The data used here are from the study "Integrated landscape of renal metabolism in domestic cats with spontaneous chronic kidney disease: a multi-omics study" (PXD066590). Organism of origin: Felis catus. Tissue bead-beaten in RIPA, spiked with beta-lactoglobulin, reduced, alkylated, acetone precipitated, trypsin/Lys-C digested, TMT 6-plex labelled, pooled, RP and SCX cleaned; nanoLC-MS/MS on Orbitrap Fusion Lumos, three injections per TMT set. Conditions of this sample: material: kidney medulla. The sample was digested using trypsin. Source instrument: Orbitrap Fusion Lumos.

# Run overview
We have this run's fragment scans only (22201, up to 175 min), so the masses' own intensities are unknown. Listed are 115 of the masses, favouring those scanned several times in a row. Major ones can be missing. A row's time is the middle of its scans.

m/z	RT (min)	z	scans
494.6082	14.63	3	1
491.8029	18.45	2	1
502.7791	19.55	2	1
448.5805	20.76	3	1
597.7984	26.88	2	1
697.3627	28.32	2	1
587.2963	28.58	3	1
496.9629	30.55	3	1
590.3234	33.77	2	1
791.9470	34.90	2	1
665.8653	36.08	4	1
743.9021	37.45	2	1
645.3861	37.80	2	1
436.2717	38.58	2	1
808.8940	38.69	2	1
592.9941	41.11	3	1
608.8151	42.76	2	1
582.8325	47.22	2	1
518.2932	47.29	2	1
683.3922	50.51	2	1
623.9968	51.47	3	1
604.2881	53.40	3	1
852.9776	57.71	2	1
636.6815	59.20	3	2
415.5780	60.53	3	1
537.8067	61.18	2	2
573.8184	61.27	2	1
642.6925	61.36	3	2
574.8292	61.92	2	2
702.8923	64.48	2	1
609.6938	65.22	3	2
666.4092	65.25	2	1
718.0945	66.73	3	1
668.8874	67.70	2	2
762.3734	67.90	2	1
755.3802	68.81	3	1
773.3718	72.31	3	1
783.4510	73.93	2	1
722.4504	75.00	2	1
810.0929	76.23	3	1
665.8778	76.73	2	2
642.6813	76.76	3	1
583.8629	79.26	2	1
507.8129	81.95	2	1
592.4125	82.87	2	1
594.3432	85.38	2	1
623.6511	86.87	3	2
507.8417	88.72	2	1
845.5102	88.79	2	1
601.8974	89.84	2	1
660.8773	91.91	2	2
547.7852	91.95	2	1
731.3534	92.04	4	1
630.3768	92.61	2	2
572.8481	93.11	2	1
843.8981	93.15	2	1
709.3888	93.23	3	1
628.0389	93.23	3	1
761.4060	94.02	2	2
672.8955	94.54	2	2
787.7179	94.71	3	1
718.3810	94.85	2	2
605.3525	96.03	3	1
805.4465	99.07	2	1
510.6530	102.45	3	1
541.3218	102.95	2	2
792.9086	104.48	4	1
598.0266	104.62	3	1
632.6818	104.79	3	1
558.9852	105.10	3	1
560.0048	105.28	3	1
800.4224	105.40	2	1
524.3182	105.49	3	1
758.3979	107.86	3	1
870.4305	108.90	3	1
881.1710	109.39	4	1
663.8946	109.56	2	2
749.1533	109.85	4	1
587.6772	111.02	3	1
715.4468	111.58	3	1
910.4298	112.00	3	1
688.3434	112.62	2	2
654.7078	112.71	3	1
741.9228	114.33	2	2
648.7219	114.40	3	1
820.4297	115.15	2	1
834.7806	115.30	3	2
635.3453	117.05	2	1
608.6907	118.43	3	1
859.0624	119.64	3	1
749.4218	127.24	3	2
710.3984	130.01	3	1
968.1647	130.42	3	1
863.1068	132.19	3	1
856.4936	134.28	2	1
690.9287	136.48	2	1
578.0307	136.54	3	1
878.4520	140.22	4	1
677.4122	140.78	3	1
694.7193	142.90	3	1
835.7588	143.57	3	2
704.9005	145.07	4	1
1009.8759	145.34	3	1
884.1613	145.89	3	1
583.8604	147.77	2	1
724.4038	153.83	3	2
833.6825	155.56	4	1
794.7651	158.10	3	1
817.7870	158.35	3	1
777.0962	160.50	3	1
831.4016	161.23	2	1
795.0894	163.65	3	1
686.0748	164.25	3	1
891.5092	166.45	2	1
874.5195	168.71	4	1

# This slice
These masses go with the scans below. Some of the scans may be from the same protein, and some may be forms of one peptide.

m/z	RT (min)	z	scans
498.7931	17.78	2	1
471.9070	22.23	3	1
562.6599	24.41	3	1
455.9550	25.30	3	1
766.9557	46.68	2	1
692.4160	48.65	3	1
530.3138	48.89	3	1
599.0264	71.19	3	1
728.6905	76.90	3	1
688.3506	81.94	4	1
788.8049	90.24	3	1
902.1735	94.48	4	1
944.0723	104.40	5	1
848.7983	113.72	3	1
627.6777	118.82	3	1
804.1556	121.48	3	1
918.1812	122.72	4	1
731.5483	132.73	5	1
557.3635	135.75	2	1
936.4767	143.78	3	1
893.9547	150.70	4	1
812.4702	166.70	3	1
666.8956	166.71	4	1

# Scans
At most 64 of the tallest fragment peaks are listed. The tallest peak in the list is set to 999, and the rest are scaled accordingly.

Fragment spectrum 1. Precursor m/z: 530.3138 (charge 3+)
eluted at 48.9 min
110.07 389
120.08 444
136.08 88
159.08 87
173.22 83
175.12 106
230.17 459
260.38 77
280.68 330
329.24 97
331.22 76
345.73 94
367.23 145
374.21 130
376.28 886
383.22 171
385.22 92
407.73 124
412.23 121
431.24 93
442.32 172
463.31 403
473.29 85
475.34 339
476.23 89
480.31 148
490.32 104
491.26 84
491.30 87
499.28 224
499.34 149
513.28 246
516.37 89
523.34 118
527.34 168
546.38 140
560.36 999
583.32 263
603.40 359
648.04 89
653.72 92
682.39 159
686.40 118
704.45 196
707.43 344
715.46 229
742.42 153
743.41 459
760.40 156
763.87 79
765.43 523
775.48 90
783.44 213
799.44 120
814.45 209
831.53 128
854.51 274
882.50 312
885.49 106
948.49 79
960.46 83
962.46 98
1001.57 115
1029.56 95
Fragment matches: 376.28: y1 | 475.34: y2 | 546.38: y3 | 603.40: y4 | 704.45: y5 | 775.48: y6 | 331.22: b1 | 527.34: b3 | 743.41: b5 | 814.45: b6 | 885.49: b7 | 499.34: a3 | 230.17: cleaved tag
Peptide: [TMT6plex]-TPVTDAATGAVK[TMT6plex]
Probability: 99%
Source protein: Very long-chain specific acyl-CoA dehydrogenase, mitochondrial (ACADVL, A0ABI7XMS7)

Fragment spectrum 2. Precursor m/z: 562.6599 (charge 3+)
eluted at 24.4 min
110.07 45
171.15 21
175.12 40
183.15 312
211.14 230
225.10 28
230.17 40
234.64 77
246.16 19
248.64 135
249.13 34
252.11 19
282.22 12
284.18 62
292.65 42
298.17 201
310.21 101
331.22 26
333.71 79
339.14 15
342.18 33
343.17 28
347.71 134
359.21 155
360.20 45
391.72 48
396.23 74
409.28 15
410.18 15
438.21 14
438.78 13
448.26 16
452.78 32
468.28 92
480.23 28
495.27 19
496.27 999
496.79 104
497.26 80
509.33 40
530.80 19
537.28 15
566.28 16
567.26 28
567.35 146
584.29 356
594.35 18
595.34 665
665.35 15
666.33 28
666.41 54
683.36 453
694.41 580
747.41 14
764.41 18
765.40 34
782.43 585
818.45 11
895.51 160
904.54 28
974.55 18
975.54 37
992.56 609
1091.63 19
Fragment matches: 175.12: y1 | 246.16: y2 | 360.20: y3 | 497.26: y4 | 249.13: y4 2+ | 584.29: y5 | 292.65: y5 2+ | 683.36: y6 | 342.18: y6 2+ | 782.43: y7 | 391.72: y7 2+ | 895.51: y8 | 448.26: y8 2+ | 992.56: y9 | 496.79: y9 2+ | 1091.63: y10 | 359.21: b1 | 496.27: b2 | 248.64: b2 2+ | 595.34: b3 | 298.17: b3 2+ | 694.41: b4 | 347.71: b4 2+ | 396.23: b5 2+ | 904.54: b6 | 452.78: b6 2+ | 343.17: y3-NH3 | 480.23: y4-NH3 | 566.28: y5-H2O | 567.26: y5-NH3 | 665.35: y6-H2O | 666.33: y6-NH3 | 764.41: y7-H2O | 765.40: y7-NH3 | 974.55: y9-H2O | 975.54: y9-NH3 | 331.22: a1 | 468.28: a2 | 567.35: a3 | 666.41: a4 | 183.15: int PI-CO | 211.14: int PI | 225.10: int SH | 252.11: int HN | 310.21: int VPI | 339.14: int SHN | 409.28: int VVPI | 410.18: int SHNA | 438.21: int VSHN | 110.07: imm. H | 230.17: cleaved tag
Peptide: [TMT6plex]-EHVVPIVVSHNAR
Probability: 99%
Source protein: Cadherin domain-containing protein (CDH16, A0ABI7W4K3)

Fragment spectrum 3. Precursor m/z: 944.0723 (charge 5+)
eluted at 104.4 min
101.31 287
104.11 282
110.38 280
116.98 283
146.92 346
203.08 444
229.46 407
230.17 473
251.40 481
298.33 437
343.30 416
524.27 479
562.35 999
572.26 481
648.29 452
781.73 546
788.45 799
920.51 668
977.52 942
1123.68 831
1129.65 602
Fragment matches: no assignments
Peptide: none found

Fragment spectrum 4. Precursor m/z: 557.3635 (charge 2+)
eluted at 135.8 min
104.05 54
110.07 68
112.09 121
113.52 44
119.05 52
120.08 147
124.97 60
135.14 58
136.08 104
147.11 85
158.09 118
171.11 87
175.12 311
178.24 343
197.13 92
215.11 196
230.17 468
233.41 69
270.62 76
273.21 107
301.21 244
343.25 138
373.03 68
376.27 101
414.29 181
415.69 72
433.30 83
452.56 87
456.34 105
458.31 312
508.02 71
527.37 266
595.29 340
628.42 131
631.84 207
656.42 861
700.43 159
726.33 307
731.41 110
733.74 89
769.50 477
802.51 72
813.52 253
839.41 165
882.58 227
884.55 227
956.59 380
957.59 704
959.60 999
Fragment matches: 175.12: y1 | 458.31: y4 | 700.43: y6 | 813.52: y7 | 301.21: b1 | 414.29: b2 | 527.37: b3 | 656.42: b4 | 769.50: b5 | 882.58: b6 | 158.09: y1-NH3 | 215.11: y2-NH3 | 273.21: a1 | 628.42: a4 | 112.09: imm. R-NH3 | 230.17: cleaved tag
Peptide: [TMT6plex]-ALLEILGR
Probability: 95%
Source protein: Hydroxyacylglutathione hydrolase, mitochondrial (IGFALS, A0ABI7WDT4)

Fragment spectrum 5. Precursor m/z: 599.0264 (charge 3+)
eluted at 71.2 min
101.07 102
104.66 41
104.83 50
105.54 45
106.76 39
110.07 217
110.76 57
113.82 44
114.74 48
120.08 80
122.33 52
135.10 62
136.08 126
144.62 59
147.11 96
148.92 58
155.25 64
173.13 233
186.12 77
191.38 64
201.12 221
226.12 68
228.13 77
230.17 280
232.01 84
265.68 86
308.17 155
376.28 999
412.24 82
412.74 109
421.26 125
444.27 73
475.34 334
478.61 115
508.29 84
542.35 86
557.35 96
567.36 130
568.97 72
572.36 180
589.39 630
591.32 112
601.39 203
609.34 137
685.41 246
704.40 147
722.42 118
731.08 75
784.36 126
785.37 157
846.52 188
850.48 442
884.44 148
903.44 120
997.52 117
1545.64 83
Fragment matches: 376.28: y1 | 475.34: y2 | 589.39: y3 | 846.52: y6 | 308.17: b3 | 421.26: b4 | 508.29: b5 | 609.34: b6 | 722.42: b7 | 850.48: b8 | 572.36: y3-NH3 | 591.32: b6-H2O | 704.40: b7-H2O | 173.13: int LS-CO | 201.12: int LS | 228.13: int QV | 101.07: imm. Q | 110.07: imm. H | 230.17: cleaved tag
Peptide: VAHLSTLQVGSLNVK[TMT6plex]
Probability: 99%
Source protein: Hydroxyacylglutathione hydrolase, mitochondrial (IGFALS, A0ABI7WDT4)

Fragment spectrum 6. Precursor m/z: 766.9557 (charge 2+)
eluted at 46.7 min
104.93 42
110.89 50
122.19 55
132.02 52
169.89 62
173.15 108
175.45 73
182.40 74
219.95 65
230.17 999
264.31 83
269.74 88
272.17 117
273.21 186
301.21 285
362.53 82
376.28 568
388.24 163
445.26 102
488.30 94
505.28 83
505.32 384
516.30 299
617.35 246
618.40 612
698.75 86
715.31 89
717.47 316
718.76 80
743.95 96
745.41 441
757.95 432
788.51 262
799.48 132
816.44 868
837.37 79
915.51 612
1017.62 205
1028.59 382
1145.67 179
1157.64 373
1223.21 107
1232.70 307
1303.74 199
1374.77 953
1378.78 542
Fragment matches: 376.28: y1 | 505.32: y2 | 618.40: y3 | 717.47: y4 | 788.51: y5 | 1017.62: y7 | 1145.67: y9 | 1232.70: y10 | 301.21: b1 | 388.24: b2 | 445.26: b3 | 516.30: b4 | 617.35: b5 | 745.41: b6 | 816.44: b7 | 915.51: b8 | 1028.59: b9 | 1157.64: b10 | 273.21: a1 | 488.30: a4 | 757.95: precursor-H2O 2+ | 230.17: cleaved tag
Peptide: [TMT6plex]-ASGATQAVLEK[TMT6plex]
Probability: 99%
Source protein: Very long-chain specific acyl-CoA dehydrogenase, mitochondrial (ACADVL, A0ABI7XMS7)

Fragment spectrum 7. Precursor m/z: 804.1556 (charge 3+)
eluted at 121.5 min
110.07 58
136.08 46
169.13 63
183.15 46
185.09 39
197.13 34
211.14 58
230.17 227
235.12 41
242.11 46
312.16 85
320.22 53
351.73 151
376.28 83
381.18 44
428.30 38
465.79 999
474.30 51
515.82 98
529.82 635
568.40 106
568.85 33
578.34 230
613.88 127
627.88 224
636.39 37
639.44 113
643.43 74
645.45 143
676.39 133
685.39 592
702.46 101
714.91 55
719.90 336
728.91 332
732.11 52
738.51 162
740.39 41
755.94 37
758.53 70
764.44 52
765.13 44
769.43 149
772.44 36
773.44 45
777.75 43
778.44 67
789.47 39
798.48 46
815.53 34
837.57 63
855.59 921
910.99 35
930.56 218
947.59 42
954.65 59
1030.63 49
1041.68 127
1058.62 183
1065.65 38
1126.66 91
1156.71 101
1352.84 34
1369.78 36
Fragment matches: 645.45: y4 | 758.53: y5 | 855.59: y6 | 428.30: y6 2+ | 954.65: y7 | 1041.68: y8 | 1156.71: y9 | 1352.84: y11 | 702.46: b2 | 351.73: b2 2+ | 815.53: b3 | 930.56: b4 | 465.79: b4 2+ | 1058.62: b5 | 529.82: b5 2+ | 578.34: b6 2+ | 627.88: b7 2+ | 1369.78: b8 | 685.39: b8 2+ | 728.91: b9 2+ | 778.44: b10 2+ | 676.39: b8-H2O 2+ | 719.90: b9-H2O 2+ | 769.43: b10-H2O 2+ | 1030.63: a5 | 798.48: precursor-NH3 3+ | 169.13: int PV-CO | 183.15: int PL-CO | 197.13: int PV | 211.14: int PL | 312.16: int PVD | 568.40: int PLK[TMT6plex] | 639.44: int PLK[TMT6plex]A | 738.51: int PLK[TMT6plex]AV | 230.17: cleaved tag
Peptide: [TMT6plex]-K[TMT6plex]DLDQPVDSVPLK[TMT6plex]AVV
Probability: 99%
Source protein: Cadherin domain-containing protein (CDH16, A0ABI7W4K3)

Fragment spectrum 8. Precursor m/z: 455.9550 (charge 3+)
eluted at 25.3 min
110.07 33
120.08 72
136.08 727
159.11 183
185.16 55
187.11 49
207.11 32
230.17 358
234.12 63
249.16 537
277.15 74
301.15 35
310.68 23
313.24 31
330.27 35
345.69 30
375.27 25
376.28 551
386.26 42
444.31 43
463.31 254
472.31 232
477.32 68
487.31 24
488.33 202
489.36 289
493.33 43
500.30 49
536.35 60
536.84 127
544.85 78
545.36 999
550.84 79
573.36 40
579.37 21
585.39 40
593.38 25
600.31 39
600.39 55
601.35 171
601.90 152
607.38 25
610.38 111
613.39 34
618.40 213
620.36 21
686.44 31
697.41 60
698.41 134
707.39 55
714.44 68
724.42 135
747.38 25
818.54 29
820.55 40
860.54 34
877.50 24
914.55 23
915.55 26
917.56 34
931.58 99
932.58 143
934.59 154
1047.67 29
Fragment matches: 376.28: y1 | 489.36: y2 | 618.40: y3 | 488.33: y4 2+ | 545.36: y5 2+ | 601.90: y6 2+ | 277.15: b2 | 877.50: b5 | 600.39: y3-H2O | 536.35: y5-H2O 2+ | 536.84: y5-NH3 2+ | 593.38: y6-NH3 2+ | 249.16: a2 | 444.31: int NK[TMT6plex]-CO | 472.31: int NK[TMT6plex] | 487.31: int K[TMT6plex]E | 585.39: int INK[TMT6plex] | 601.35: int NK[TMT6plex]E | 714.44: int INK[TMT6plex]E | 136.08: imm. Y | 230.17: cleaved tag
Peptide: YINK[TMT6plex]EIK[TMT6plex]
Probability: 99%
Source protein: Clusterin (CLU, A0ABI7ZKA1)

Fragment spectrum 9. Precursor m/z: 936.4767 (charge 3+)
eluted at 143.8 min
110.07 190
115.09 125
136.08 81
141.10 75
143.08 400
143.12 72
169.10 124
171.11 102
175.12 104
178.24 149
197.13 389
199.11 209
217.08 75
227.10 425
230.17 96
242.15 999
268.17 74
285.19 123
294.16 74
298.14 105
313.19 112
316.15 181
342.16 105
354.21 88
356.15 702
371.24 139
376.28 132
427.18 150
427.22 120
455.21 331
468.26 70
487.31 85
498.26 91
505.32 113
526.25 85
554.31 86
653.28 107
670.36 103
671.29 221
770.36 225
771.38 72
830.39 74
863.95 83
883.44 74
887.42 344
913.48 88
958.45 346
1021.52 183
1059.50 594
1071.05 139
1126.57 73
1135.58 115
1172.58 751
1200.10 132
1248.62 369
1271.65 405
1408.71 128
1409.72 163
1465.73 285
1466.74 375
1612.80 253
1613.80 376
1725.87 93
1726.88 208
Fragment matches: 175.12: y1 | 371.24: y3 | 670.36: y6 | 830.39: y7 | 887.42: y8 | 958.45: y9 | 1059.50: y10 | 1172.58: y11 | 1271.65: y12 | 1408.71: y13 | 1465.73: y14 | 1612.80: y15 | 1725.87: y16 | 143.08: b2 | 242.15: b3 | 313.19: b4 | 354.21: y3-NH3 | 468.26: y4-NH3 | 1126.57: y21-NH3 2+ | 115.09: a2 | 285.19: a4 | 141.10: int AP-CO | 143.12: int AV-CO | 169.10: int AP | 171.11: int AV | 197.13: int PV | 199.11: int PE-CO | 217.08: int SE | 227.10: int PE | 268.17: int VAP | 294.16: int GHV | 298.14: int APE | 316.15: int EVS | 342.16: int FGH | 356.15: int PEE | 427.18: int APEE | 455.21: int PEEV | 671.29: int PEEVSE | 110.07: imm. H | 1409.72: y13 iso1 | 1466.74: y14 iso1 | 1613.80: y15 iso1
Peptide: AAVAPEEVSEVIFGHVLTAGC[Carbamidomethyl]GQNPVR
Probability: 99%
Source protein: Acetyl-CoA acetyltransferase 2 (HMGCLL1, A0ABI7Z4M2)

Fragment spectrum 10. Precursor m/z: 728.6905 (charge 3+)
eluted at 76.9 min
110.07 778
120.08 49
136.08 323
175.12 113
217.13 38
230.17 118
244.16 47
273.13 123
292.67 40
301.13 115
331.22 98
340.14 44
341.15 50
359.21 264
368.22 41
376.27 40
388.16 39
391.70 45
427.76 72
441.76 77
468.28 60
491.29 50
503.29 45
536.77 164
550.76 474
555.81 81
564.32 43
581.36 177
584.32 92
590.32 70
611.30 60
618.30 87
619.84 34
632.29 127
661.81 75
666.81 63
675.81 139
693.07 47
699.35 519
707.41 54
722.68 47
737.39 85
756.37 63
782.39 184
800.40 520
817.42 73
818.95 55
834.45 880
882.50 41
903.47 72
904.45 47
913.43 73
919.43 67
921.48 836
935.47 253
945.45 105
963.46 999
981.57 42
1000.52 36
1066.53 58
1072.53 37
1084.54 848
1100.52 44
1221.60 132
Fragment matches: 175.12: y1 | 503.29: y4 | 590.32: y5 | 737.39: y6 | 834.45: y7 | 921.48: y8 | 1084.54: y9 | 1221.60: y10 | 611.30: y10 2+ | 913.43: y15 2+ | 359.21: b1 | 584.32: b3 | 699.35: b4 | 800.40: b5 | 963.46: b6 | 1100.52: b7 | 550.76: b7 2+ | 632.29: b8 2+ | 675.81: b9 2+ | 817.42: y7-NH3 | 903.47: y8-H2O | 904.45: y8-NH3 | 1066.53: y9-H2O | 782.39: b5-H2O | 945.45: b6-H2O | 666.81: b9-H2O 2+ | 331.22: a1 | 935.47: a6 | 1072.53: a7 | 722.68: precursor-H2O 3+ | 273.13: int YH-CO | 301.13: int YH | 341.15: int PQD | 388.16: int HYS | 110.07: imm. H | 120.08: imm. F | 136.08: imm. Y | 230.17: cleaved tag
Peptide: [TMT6plex]-EPQDTYHYSPFSSLQR
Probability: 99%
Source protein: Clusterin (CLU, A0ABI7ZKA1)

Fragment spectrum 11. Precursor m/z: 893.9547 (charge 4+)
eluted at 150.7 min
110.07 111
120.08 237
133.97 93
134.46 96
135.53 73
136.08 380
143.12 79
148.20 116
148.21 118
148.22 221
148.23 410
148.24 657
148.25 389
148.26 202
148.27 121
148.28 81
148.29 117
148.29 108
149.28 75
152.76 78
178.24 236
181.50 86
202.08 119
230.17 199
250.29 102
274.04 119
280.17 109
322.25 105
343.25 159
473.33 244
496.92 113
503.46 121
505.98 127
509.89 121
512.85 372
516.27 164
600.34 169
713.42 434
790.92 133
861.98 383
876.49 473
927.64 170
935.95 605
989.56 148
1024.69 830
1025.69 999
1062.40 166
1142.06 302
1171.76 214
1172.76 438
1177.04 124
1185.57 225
Fragment matches: 516.27: y4 | 935.95: y15 2+ | 1142.06: y20 2+ | 1185.57: y21 2+ | 343.25: b1 | 600.34: b3 | 713.42: b4 | 876.49: b5 | 989.56: b6 | 202.08: int SGG | 110.07: imm. H | 120.08: imm. F | 136.08: imm. Y | 230.17: cleaved tag
Peptide: [TMT6plex]-LPC[Carbamidomethyl]IYLVDSGGANLPWQAEIFPDRDHFGR
Probability: 90%
Source protein: methylcrotonoyl-CoA carboxylase (MCCC2, A0ABI8ABF5)

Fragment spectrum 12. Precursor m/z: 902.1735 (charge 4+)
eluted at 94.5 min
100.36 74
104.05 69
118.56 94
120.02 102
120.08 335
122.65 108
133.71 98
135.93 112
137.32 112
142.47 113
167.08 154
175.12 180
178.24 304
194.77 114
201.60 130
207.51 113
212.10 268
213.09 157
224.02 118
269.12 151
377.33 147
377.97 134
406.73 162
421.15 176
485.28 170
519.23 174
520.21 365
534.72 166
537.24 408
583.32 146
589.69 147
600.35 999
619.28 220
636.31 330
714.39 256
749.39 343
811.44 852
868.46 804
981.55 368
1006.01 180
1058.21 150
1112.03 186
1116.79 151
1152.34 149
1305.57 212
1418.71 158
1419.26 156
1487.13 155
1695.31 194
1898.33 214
Fragment matches: 175.12: y1 | 600.35: y5 | 714.39: y6 | 811.44: y7 | 868.46: y8 | 981.55: y9 | 537.24: b5 | 269.12: b5 2+ | 636.31: b6 | 749.39: b7 | 485.28: y4-H2O | 583.32: y5-NH3 | 421.15: b4-NH3 | 519.23: b5-H2O | 520.21: b5-NH3 | 619.28: b6-NH3 | 212.10: int PN | 213.09: int DP | 104.05: imm. M | 120.08: imm. F
Peptide: QDHGVVISGPSEDPDM[Oxidation]AGGHGPYSFALGPNPTVQR
Probability: 80%
Source protein: Cadherin domain-containing protein (CDH16, A0ABI7W4K3), if the peptide is right

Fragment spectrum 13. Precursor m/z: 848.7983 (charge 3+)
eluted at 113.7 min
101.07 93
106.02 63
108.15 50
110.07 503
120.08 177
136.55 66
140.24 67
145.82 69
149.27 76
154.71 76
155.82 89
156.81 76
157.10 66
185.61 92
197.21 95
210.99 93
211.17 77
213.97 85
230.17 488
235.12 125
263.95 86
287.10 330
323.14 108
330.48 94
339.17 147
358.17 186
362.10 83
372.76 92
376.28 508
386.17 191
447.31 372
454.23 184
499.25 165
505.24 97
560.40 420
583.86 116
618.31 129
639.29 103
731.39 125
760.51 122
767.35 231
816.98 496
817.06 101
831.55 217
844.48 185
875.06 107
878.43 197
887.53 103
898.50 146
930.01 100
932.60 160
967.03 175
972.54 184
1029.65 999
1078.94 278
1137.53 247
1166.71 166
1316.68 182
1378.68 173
Fragment matches: 376.28: y1 | 447.31: y2 | 560.40: y3 | 760.51: y5 | 831.55: y6 | 932.60: y7 | 1029.65: y8 | 1166.71: y9 | 583.86: y9 2+ | 898.50: y14 2+ | 967.03: y15 2+ | 287.10: b3 | 386.17: b4 | 499.25: b5 | 878.43: b8 | 505.24: b9 2+ | 1137.53: b10 | 1378.68: b12 | 358.17: a4 | 235.12: int HP | 101.07: imm. Q | 110.07: imm. H | 230.17: cleaved tag
Peptide: DGNVLLHEMQIQHPTASLIAK[TMT6plex]
Probability: 99%
Source protein: Chaperonin containing TCP1 subunit 6A (CCT6A, A0ABI7XM07)

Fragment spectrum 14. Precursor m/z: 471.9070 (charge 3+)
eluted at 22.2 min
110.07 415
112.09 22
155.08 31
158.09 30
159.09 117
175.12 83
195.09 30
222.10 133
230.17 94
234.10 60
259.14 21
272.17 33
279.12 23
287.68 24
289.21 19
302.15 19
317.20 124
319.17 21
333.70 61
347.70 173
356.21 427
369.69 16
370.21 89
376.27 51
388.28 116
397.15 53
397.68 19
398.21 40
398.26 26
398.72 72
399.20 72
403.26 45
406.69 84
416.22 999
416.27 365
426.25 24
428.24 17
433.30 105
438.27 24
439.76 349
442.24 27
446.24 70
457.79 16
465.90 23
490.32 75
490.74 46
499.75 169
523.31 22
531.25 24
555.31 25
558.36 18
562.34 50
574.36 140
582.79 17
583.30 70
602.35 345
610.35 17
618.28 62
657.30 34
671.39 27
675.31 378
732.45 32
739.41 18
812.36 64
Fragment matches: 175.12: y1 | 319.17: y3 | 416.22: y4 | 531.25: y5 | 618.28: y6 | 675.31: y7 | 812.36: y8 | 406.69: y8 2+ | 317.20: b1 | 416.27: b2 | 602.35: b3 | 739.41: b4 | 370.21: b4 2+ | 398.72: b5 2+ | 442.24: b6 2+ | 499.75: b7 2+ | 158.09: y1-NH3 | 302.15: y3-NH3 | 398.21: y4-H2O | 399.20: y4-NH3 | 657.30: y7-H2O | 397.68: y8-H2O 2+ | 398.26: b2-H2O | 490.74: b7-H2O 2+ | 582.79: b9-H2O 2+ | 289.21: a1 | 388.28: a2 | 574.36: a3 | 465.90: precursor-H2O 3+ | 195.09: int HG | 397.15: int HGSD | 110.07: imm. H | 112.09: imm. R-NH3 | 159.09: imm. W | 230.17: cleaved tag
Peptide: [TMT6plex]-SVWHGSDPSGR
Probability: 99%
Source protein: Thrombospondin-like N-terminal domain-containing protein (COL18A1, A0ABI7ZPG2)

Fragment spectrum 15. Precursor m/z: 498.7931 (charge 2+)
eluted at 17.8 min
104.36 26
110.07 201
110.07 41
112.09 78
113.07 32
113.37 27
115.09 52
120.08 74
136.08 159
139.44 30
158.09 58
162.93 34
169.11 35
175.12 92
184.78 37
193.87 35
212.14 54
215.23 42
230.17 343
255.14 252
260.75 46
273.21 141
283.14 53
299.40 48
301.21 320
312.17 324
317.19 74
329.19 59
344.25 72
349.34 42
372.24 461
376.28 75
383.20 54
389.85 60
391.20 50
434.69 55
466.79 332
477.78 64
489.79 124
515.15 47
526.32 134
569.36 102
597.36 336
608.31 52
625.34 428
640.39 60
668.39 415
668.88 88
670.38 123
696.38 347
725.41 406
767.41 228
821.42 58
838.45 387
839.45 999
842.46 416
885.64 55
Fragment matches: 175.12: y1 | 329.19: y3 | 625.34: y7 | 696.38: y8 | 301.21: b1 | 372.24: b2 | 526.32: b4 | 597.36: b5 | 668.39: b6 | 725.41: b7 | 158.09: y1-NH3 | 255.14: y2-NH3 | 312.17: y3-NH3 | 383.20: y4-NH3 | 608.31: y7-NH3 | 273.21: a1 | 344.25: a2 | 569.36: a5 | 640.39: a6 | 489.79: precursor-H2O 2+ | 112.09: imm. R-NH3 | 230.17: cleaved tag
Peptide: [TMT6plex]-AAPGAAGPR
Probability: 99%
Source protein: H15 domain-containing protein (H1-10, A0ABI7WWL9)

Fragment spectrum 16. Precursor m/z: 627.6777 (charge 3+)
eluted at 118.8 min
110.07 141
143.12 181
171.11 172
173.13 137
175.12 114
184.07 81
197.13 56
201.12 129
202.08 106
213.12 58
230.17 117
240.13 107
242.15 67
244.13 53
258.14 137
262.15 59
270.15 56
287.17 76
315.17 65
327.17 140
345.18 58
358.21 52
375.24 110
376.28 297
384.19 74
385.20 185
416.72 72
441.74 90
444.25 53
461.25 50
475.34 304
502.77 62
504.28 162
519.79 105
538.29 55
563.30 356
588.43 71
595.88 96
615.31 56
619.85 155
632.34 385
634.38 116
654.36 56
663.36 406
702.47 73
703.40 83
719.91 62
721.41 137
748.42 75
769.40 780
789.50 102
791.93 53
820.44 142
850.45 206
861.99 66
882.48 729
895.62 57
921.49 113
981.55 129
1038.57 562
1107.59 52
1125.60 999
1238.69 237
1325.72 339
Fragment matches: 175.12: y1 | 262.15: y2 | 375.24: y3 | 504.28: y4 | 632.34: y5 | 769.40: y6 | 385.20: y6 2+ | 882.48: y7 | 441.74: y7 2+ | 981.55: y8 | 1038.57: y9 | 519.79: y9 2+ | 1125.60: y10 | 563.30: y10 2+ | 1238.69: y11 | 619.85: y11 2+ | 1325.72: y12 | 663.36: y12 2+ | 719.91: y13 2+ | 748.42: y14 2+ | 791.93: y15 2+ | 820.44: y16 2+ | 242.15: b3 | 358.21: y3-NH3 | 244.13: y4-NH3 2+ | 615.31: y5-NH3 | 1107.59: y10-H2O | 654.36: y12-H2O 2+ | 538.29: b7-H2O | 143.12: int GL-CO | 171.11: int GL | 173.13: int LS-CO | 184.07: int GSG-H2O | 201.12: int LS | 202.08: int GSG | 240.13: int LGS-H2O | 258.14: int LGS | 315.17: int GLGS | 345.18: int SGLS | 110.07: imm. H
Peptide: AGLGSGLSLSGVIHQELSR
Probability: 99%
Source protein: Very long-chain specific acyl-CoA dehydrogenase, mitochondrial (ACADVL, A0ABI7XMS7)

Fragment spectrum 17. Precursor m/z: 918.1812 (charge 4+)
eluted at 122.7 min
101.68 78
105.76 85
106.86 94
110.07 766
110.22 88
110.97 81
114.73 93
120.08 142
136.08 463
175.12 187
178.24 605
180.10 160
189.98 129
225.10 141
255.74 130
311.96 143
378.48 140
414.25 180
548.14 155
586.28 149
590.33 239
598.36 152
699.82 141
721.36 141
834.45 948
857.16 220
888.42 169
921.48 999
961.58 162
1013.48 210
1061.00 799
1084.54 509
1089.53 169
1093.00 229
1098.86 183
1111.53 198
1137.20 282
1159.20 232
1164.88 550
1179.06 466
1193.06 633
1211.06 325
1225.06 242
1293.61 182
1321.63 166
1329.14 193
Against scan 10, the neutral mass is about 1485.65 Da heavier. Recurring here: that scan's y1, y5, y7, y8 and y9.
Fragment matches: 175.12: y1 | 590.33: y5 | 834.45: y7 | 921.48: y8 | 1084.54: y9 | 1098.86: y26 3+ | 1137.20: y27 3+ | 1093.00: b17 2+ | 1225.06: b19 2+ | 110.07: imm. H | 120.08: imm. F | 136.08: imm. Y
Peptide: IM[Oxidation]DELFQDRFFTREPQDTYHYSPFSSLQR
Probability: 85%
Source protein: Clusterin (CLU, A0ABI7ZKA1)

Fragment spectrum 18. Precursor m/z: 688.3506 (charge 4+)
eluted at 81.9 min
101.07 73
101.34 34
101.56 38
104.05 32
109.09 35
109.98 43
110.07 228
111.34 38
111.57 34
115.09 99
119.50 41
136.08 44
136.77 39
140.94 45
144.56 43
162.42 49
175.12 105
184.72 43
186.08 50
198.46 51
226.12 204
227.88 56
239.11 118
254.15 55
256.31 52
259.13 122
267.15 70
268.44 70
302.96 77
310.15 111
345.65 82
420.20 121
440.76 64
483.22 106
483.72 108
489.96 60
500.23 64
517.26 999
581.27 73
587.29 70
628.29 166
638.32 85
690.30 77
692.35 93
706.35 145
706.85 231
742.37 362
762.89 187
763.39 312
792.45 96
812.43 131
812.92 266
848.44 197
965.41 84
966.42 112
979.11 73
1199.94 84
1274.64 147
Fragment matches: 175.12: y1 | 420.20: y4 | 517.26: y5 | 259.13: y5 2+ | 742.37: y7 | 239.11: b2 | 310.15: b3 | 690.30: b6 | 345.65: b6 2+ | 965.41: b8 | 483.22: b8 2+ | 581.27: b10 2+ | 1274.64: b11 | 706.35: b12 2+ | 762.89: b13 2+ | 812.43: b14 2+ | 500.23: y5-NH3 | 628.29: y6-NH3 | 226.12: int QP | 101.07: imm. Q | 104.05: imm. M | 110.07: imm. H | 483.72: b8 2+ iso1 | 706.85: b12 2+ iso1 | 763.39: b13 2+ iso1
Peptide: THAHQDFQPVLHLVALNSPQPGGMR
Probability: 99%
Source protein: Thrombospondin-like N-terminal domain-containing protein (COL18A1, A0ABI7ZPG2)

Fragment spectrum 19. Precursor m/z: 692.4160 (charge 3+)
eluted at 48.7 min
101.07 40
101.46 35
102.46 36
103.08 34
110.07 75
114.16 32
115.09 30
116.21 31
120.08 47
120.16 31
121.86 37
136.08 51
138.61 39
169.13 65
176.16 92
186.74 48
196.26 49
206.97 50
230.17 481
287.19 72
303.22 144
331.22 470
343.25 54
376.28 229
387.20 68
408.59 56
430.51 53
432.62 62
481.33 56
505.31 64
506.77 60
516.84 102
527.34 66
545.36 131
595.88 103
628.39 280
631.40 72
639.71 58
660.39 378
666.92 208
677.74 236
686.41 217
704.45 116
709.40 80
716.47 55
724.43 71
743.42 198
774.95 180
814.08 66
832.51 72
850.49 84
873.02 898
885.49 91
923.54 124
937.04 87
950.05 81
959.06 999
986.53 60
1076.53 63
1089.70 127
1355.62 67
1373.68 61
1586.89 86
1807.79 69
Against scan 1, the neutral mass is about 486.31 Da heavier. Shared peaks include scan 1's b1, b3, b5, b7 and y1. Shifted by that mass: that scan's y4 to 1089.70 (y6 here).
Fragment matches: 376.28: y1 | 505.31: y2 | 481.33: y4 2+ | 516.84: y5 2+ | 1089.70: y6 | 545.36: y6 2+ | 595.88: y7 2+ | 631.40: y8 2+ | 666.92: y9 2+ | 724.43: y10 2+ | 774.95: y11 2+ | 873.02: y13 2+ | 331.22: b1 | 527.34: b3 | 628.39: b4 | 743.42: b5 | 885.49: b7 | 986.53: b8 | 850.49: b13 2+ | 303.22: a1 | 686.41: precursor-H2O 3+ | 230.17: cleaved tag
Peptide: [TMT6plex]-TPVTDAATGAVK[TMT6plex]EK[TMT6plex]
Probability: 99%
Source protein: Very long-chain specific acyl-CoA dehydrogenase, mitochondrial (ACADVL, A0ABI7XMS7)

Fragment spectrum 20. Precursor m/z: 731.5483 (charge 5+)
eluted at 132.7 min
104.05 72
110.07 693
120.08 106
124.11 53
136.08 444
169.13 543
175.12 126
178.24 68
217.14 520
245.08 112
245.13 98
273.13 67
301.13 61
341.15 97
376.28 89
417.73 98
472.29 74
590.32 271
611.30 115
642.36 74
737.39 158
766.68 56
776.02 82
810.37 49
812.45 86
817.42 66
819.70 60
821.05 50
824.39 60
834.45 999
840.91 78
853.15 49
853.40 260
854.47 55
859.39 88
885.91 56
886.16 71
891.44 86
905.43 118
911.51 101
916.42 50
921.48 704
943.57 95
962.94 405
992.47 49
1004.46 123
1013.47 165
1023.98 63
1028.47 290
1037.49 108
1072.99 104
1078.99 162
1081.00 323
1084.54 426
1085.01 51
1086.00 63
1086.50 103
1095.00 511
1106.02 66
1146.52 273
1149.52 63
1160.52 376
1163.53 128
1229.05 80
Relative to scan 17, this peptide measures about 15.99 Da lighter. Recurring here: that scan's y1, y5, y7, y8 and y9. Shifted by that mass, divided by the ion's charge: that scan's b17 2+ to 1085.01.
Fragment matches: 175.12: y1 | 590.32: y5 | 737.39: y6 | 834.45: y7 | 417.73: y7 2+ | 921.48: y8 | 1084.54: y9 | 611.30: y10 2+ | 245.13: b2 | 1085.01: b17 2+ | 817.42: y7-NH3 | 217.14: a2 | 245.08: int DE | 273.13: int YH-CO | 301.13: int YH | 341.15: int PQD | 104.05: imm. M | 110.07: imm. H | 120.08: imm. F | 136.08: imm. Y
Peptide: IMDELFQDRFFTREPQDTYHYSPFSSLQR
Probability: 90%
Source protein: Clusterin (CLU, A0ABI7ZKA1)

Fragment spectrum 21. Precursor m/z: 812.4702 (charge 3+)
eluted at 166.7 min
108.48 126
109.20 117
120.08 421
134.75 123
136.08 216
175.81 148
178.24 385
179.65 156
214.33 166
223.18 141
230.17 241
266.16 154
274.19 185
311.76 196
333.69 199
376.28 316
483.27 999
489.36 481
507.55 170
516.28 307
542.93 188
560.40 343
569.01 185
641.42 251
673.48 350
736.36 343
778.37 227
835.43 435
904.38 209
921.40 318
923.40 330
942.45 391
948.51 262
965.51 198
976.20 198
Fragment matches: 376.28: y1 | 489.36: y2 | 560.40: y3 | 673.48: y4 | 736.36: b7 | 835.43: b8 | 948.51: b9 | 516.28: b10-H2O 2+ | 230.17: cleaved tag
Peptide: VHAELADVLTEAVVDSILAIK[TMT6plex]
Probability: 90%
Source protein: Chaperonin containing TCP1 subunit 6A (CCT6A, A0ABI7XM07)

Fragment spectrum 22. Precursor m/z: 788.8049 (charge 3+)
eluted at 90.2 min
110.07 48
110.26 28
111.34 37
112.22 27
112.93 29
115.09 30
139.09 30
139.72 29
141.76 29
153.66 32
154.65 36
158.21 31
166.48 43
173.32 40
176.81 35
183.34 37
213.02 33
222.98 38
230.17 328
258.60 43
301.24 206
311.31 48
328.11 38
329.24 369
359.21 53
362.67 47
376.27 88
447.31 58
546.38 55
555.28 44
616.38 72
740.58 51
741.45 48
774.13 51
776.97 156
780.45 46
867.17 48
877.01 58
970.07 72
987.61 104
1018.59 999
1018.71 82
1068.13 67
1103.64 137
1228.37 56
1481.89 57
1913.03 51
Fragment matches: 376.27: y1 | 447.31: y2 | 546.38: y3 | 987.61: y8 | 1481.89: y12 | 741.45: y12 2+ | 776.97: y13 2+ | 877.01: y15 2+ | 970.07: y17 2+ | 1018.59: y18 2+ | 329.24: b1 | 301.24: a1 | 555.28: int PSVAEA | 230.17: cleaved tag
Peptide: [TMT6plex]-VPSVAEAPQLRPSGTVVAK[TMT6plex]
Probability: 99%
Source protein: KN motif and ankyrin repeat domain-containing protein 2 (KANK2, A0ABI7YVR2)

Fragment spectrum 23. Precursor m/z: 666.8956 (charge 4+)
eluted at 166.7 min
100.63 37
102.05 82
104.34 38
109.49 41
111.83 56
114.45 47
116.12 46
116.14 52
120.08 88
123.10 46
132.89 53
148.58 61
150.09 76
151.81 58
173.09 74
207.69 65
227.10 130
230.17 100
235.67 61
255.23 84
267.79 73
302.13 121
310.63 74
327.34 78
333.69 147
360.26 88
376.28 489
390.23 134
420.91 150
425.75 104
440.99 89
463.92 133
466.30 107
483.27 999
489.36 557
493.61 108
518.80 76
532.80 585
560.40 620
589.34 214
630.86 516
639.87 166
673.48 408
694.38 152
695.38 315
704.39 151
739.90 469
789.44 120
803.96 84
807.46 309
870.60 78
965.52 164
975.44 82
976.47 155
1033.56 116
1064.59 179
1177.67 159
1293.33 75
Against scan 21, this peptide measures about 229.16 Da heavier. Recurring here: that scan's y1, y2, y3 and y4. Shifted by that mass: scan 21's b7 to 965.52, b8 to 1064.59, b9 to 1177.67.
Fragment matches: 376.28: y1 | 489.36: y2 | 560.40: y3 | 673.48: y4 | 466.30: b2 | 333.69: b4 2+ | 390.23: b5 2+ | 425.75: b6 2+ | 965.52: b7 | 483.27: b7 2+ | 1064.59: b8 | 532.80: b8 2+ | 1177.67: b9 | 589.34: b9 2+ | 639.87: b10 2+ | 704.39: b11 2+ | 739.90: b12 2+ | 789.44: b13 2+ | 630.86: b10-H2O 2+ | 695.38: b11-H2O 2+ | 302.13: int TEA | 102.05: imm. E | 230.17: cleaved tag
Peptide: [TMT6plex]-VHAELADVLTEAVVDSILAIK[TMT6plex]
Probability: 99%
Source protein: Chaperonin containing TCP1 subunit 6A (CCT6A, A0ABI7XM07)

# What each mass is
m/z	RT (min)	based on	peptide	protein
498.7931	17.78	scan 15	[TMT6plex]-AAPGAAGPR	H1-10
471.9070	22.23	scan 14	[TMT6plex]-SVWHGSDPSGR	COL18A1
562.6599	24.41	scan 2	[TMT6plex]-EHVVPIVVSHNAR	CDH16
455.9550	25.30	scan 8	YINK[TMT6plex]EIK[TMT6plex]	CLU
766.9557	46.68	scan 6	[TMT6plex]-ASGATQAVLEK[TMT6plex]	ACADVL
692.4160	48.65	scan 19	[TMT6plex]-TPVTDAATGAVK[TMT6plex]EK[TMT6plex]	ACADVL
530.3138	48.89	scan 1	[TMT6plex]-TPVTDAATGAVK[TMT6plex]	ACADVL
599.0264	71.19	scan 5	VAHLSTLQVGSLNVK[TMT6plex]	IGFALS
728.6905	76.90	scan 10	[TMT6plex]-EPQDTYHYSPFSSLQR	CLU
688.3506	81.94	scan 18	THAHQDFQPVLHLVALNSPQPGGMR	COL18A1
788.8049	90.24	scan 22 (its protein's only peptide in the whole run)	[TMT6plex]-VPSVAEAPQLRPSGTVVAK[TMT6plex]	KANK2 (rests on one peptide)
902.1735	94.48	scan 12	QDHGVVISGPSEDPDM[Oxidation]AGGHGPYSFALGPNPTVQR (uncertain)	CDH16, if the peptide is right
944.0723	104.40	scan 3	unknown	-
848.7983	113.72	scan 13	DGNVLLHEMQIQHPTASLIAK[TMT6plex]	CCT6A
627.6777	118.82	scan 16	AGLGSGLSLSGVIHQELSR	ACADVL
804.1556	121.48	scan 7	[TMT6plex]-K[TMT6plex]DLDQPVDSVPLK[TMT6plex]AVV	CDH16
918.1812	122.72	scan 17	IM[Oxidation]DELFQDRFFTREPQDTYHYSPFSSLQR	CLU
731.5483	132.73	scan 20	IMDELFQDRFFTREPQDTYHYSPFSSLQR	CLU
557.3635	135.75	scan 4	[TMT6plex]-ALLEILGR	IGFALS
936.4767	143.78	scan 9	AAVAPEEVSEVIFGHVLTAGC[Carbamidomethyl]GQNPVR	HMGCLL1
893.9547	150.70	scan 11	[TMT6plex]-LPC[Carbamidomethyl]IYLVDSGGANLPWQAEIFPDRDHFGR	MCCC2
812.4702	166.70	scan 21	VHAELADVLTEAVVDSILAIK[TMT6plex]	CCT6A
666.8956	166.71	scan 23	[TMT6plex]-VHAELADVLTEAVVDSILAIK[TMT6plex]	CCT6A

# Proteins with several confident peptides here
- Scans 1, 6, 16 and 19: 4 peptides of Very long-chain specific acyl-CoA dehydrogenase, mitochondrial (ACADVL, A0ABI7XMS7). These scans cover residues 41-51, 265-278 and 513-531 of its 655 residues.
- Scans 2 and 7: 2 peptides of Cadherin domain-containing protein (CDH16, A0ABI7W4K3). These scans cover residues 739-751 and 814-829 of its 829 residues. Scan 12 may belong here too.
- Scans 4 and 5: 2 peptides of Hydroxyacylglutathione hydrolase, mitochondrial (IGFALS, A0ABI7WDT4). These scans cover residues 138-152 and 204-211 of its 524 residues.
- Scans 8, 10, 17 and 20: 3 peptides of Clusterin (CLU, A0ABI7ZKA1). These scans cover residues 51-57 and 196-224 of its 458 residues.
- Scans 13, 21 and 23: 2 peptides of Chaperonin containing TCP1 subunit 6A (CCT6A, A0ABI7XM07). These scans cover residues 59-79 and 160-180 of its 531 residues.
- Scans 14 and 18: 2 peptides of Thrombospondin-like N-terminal domain-containing protein (COL18A1, A0ABI7ZPG2). These scans cover residues 1307-1331 and 1426-1436 of its 1492 residues.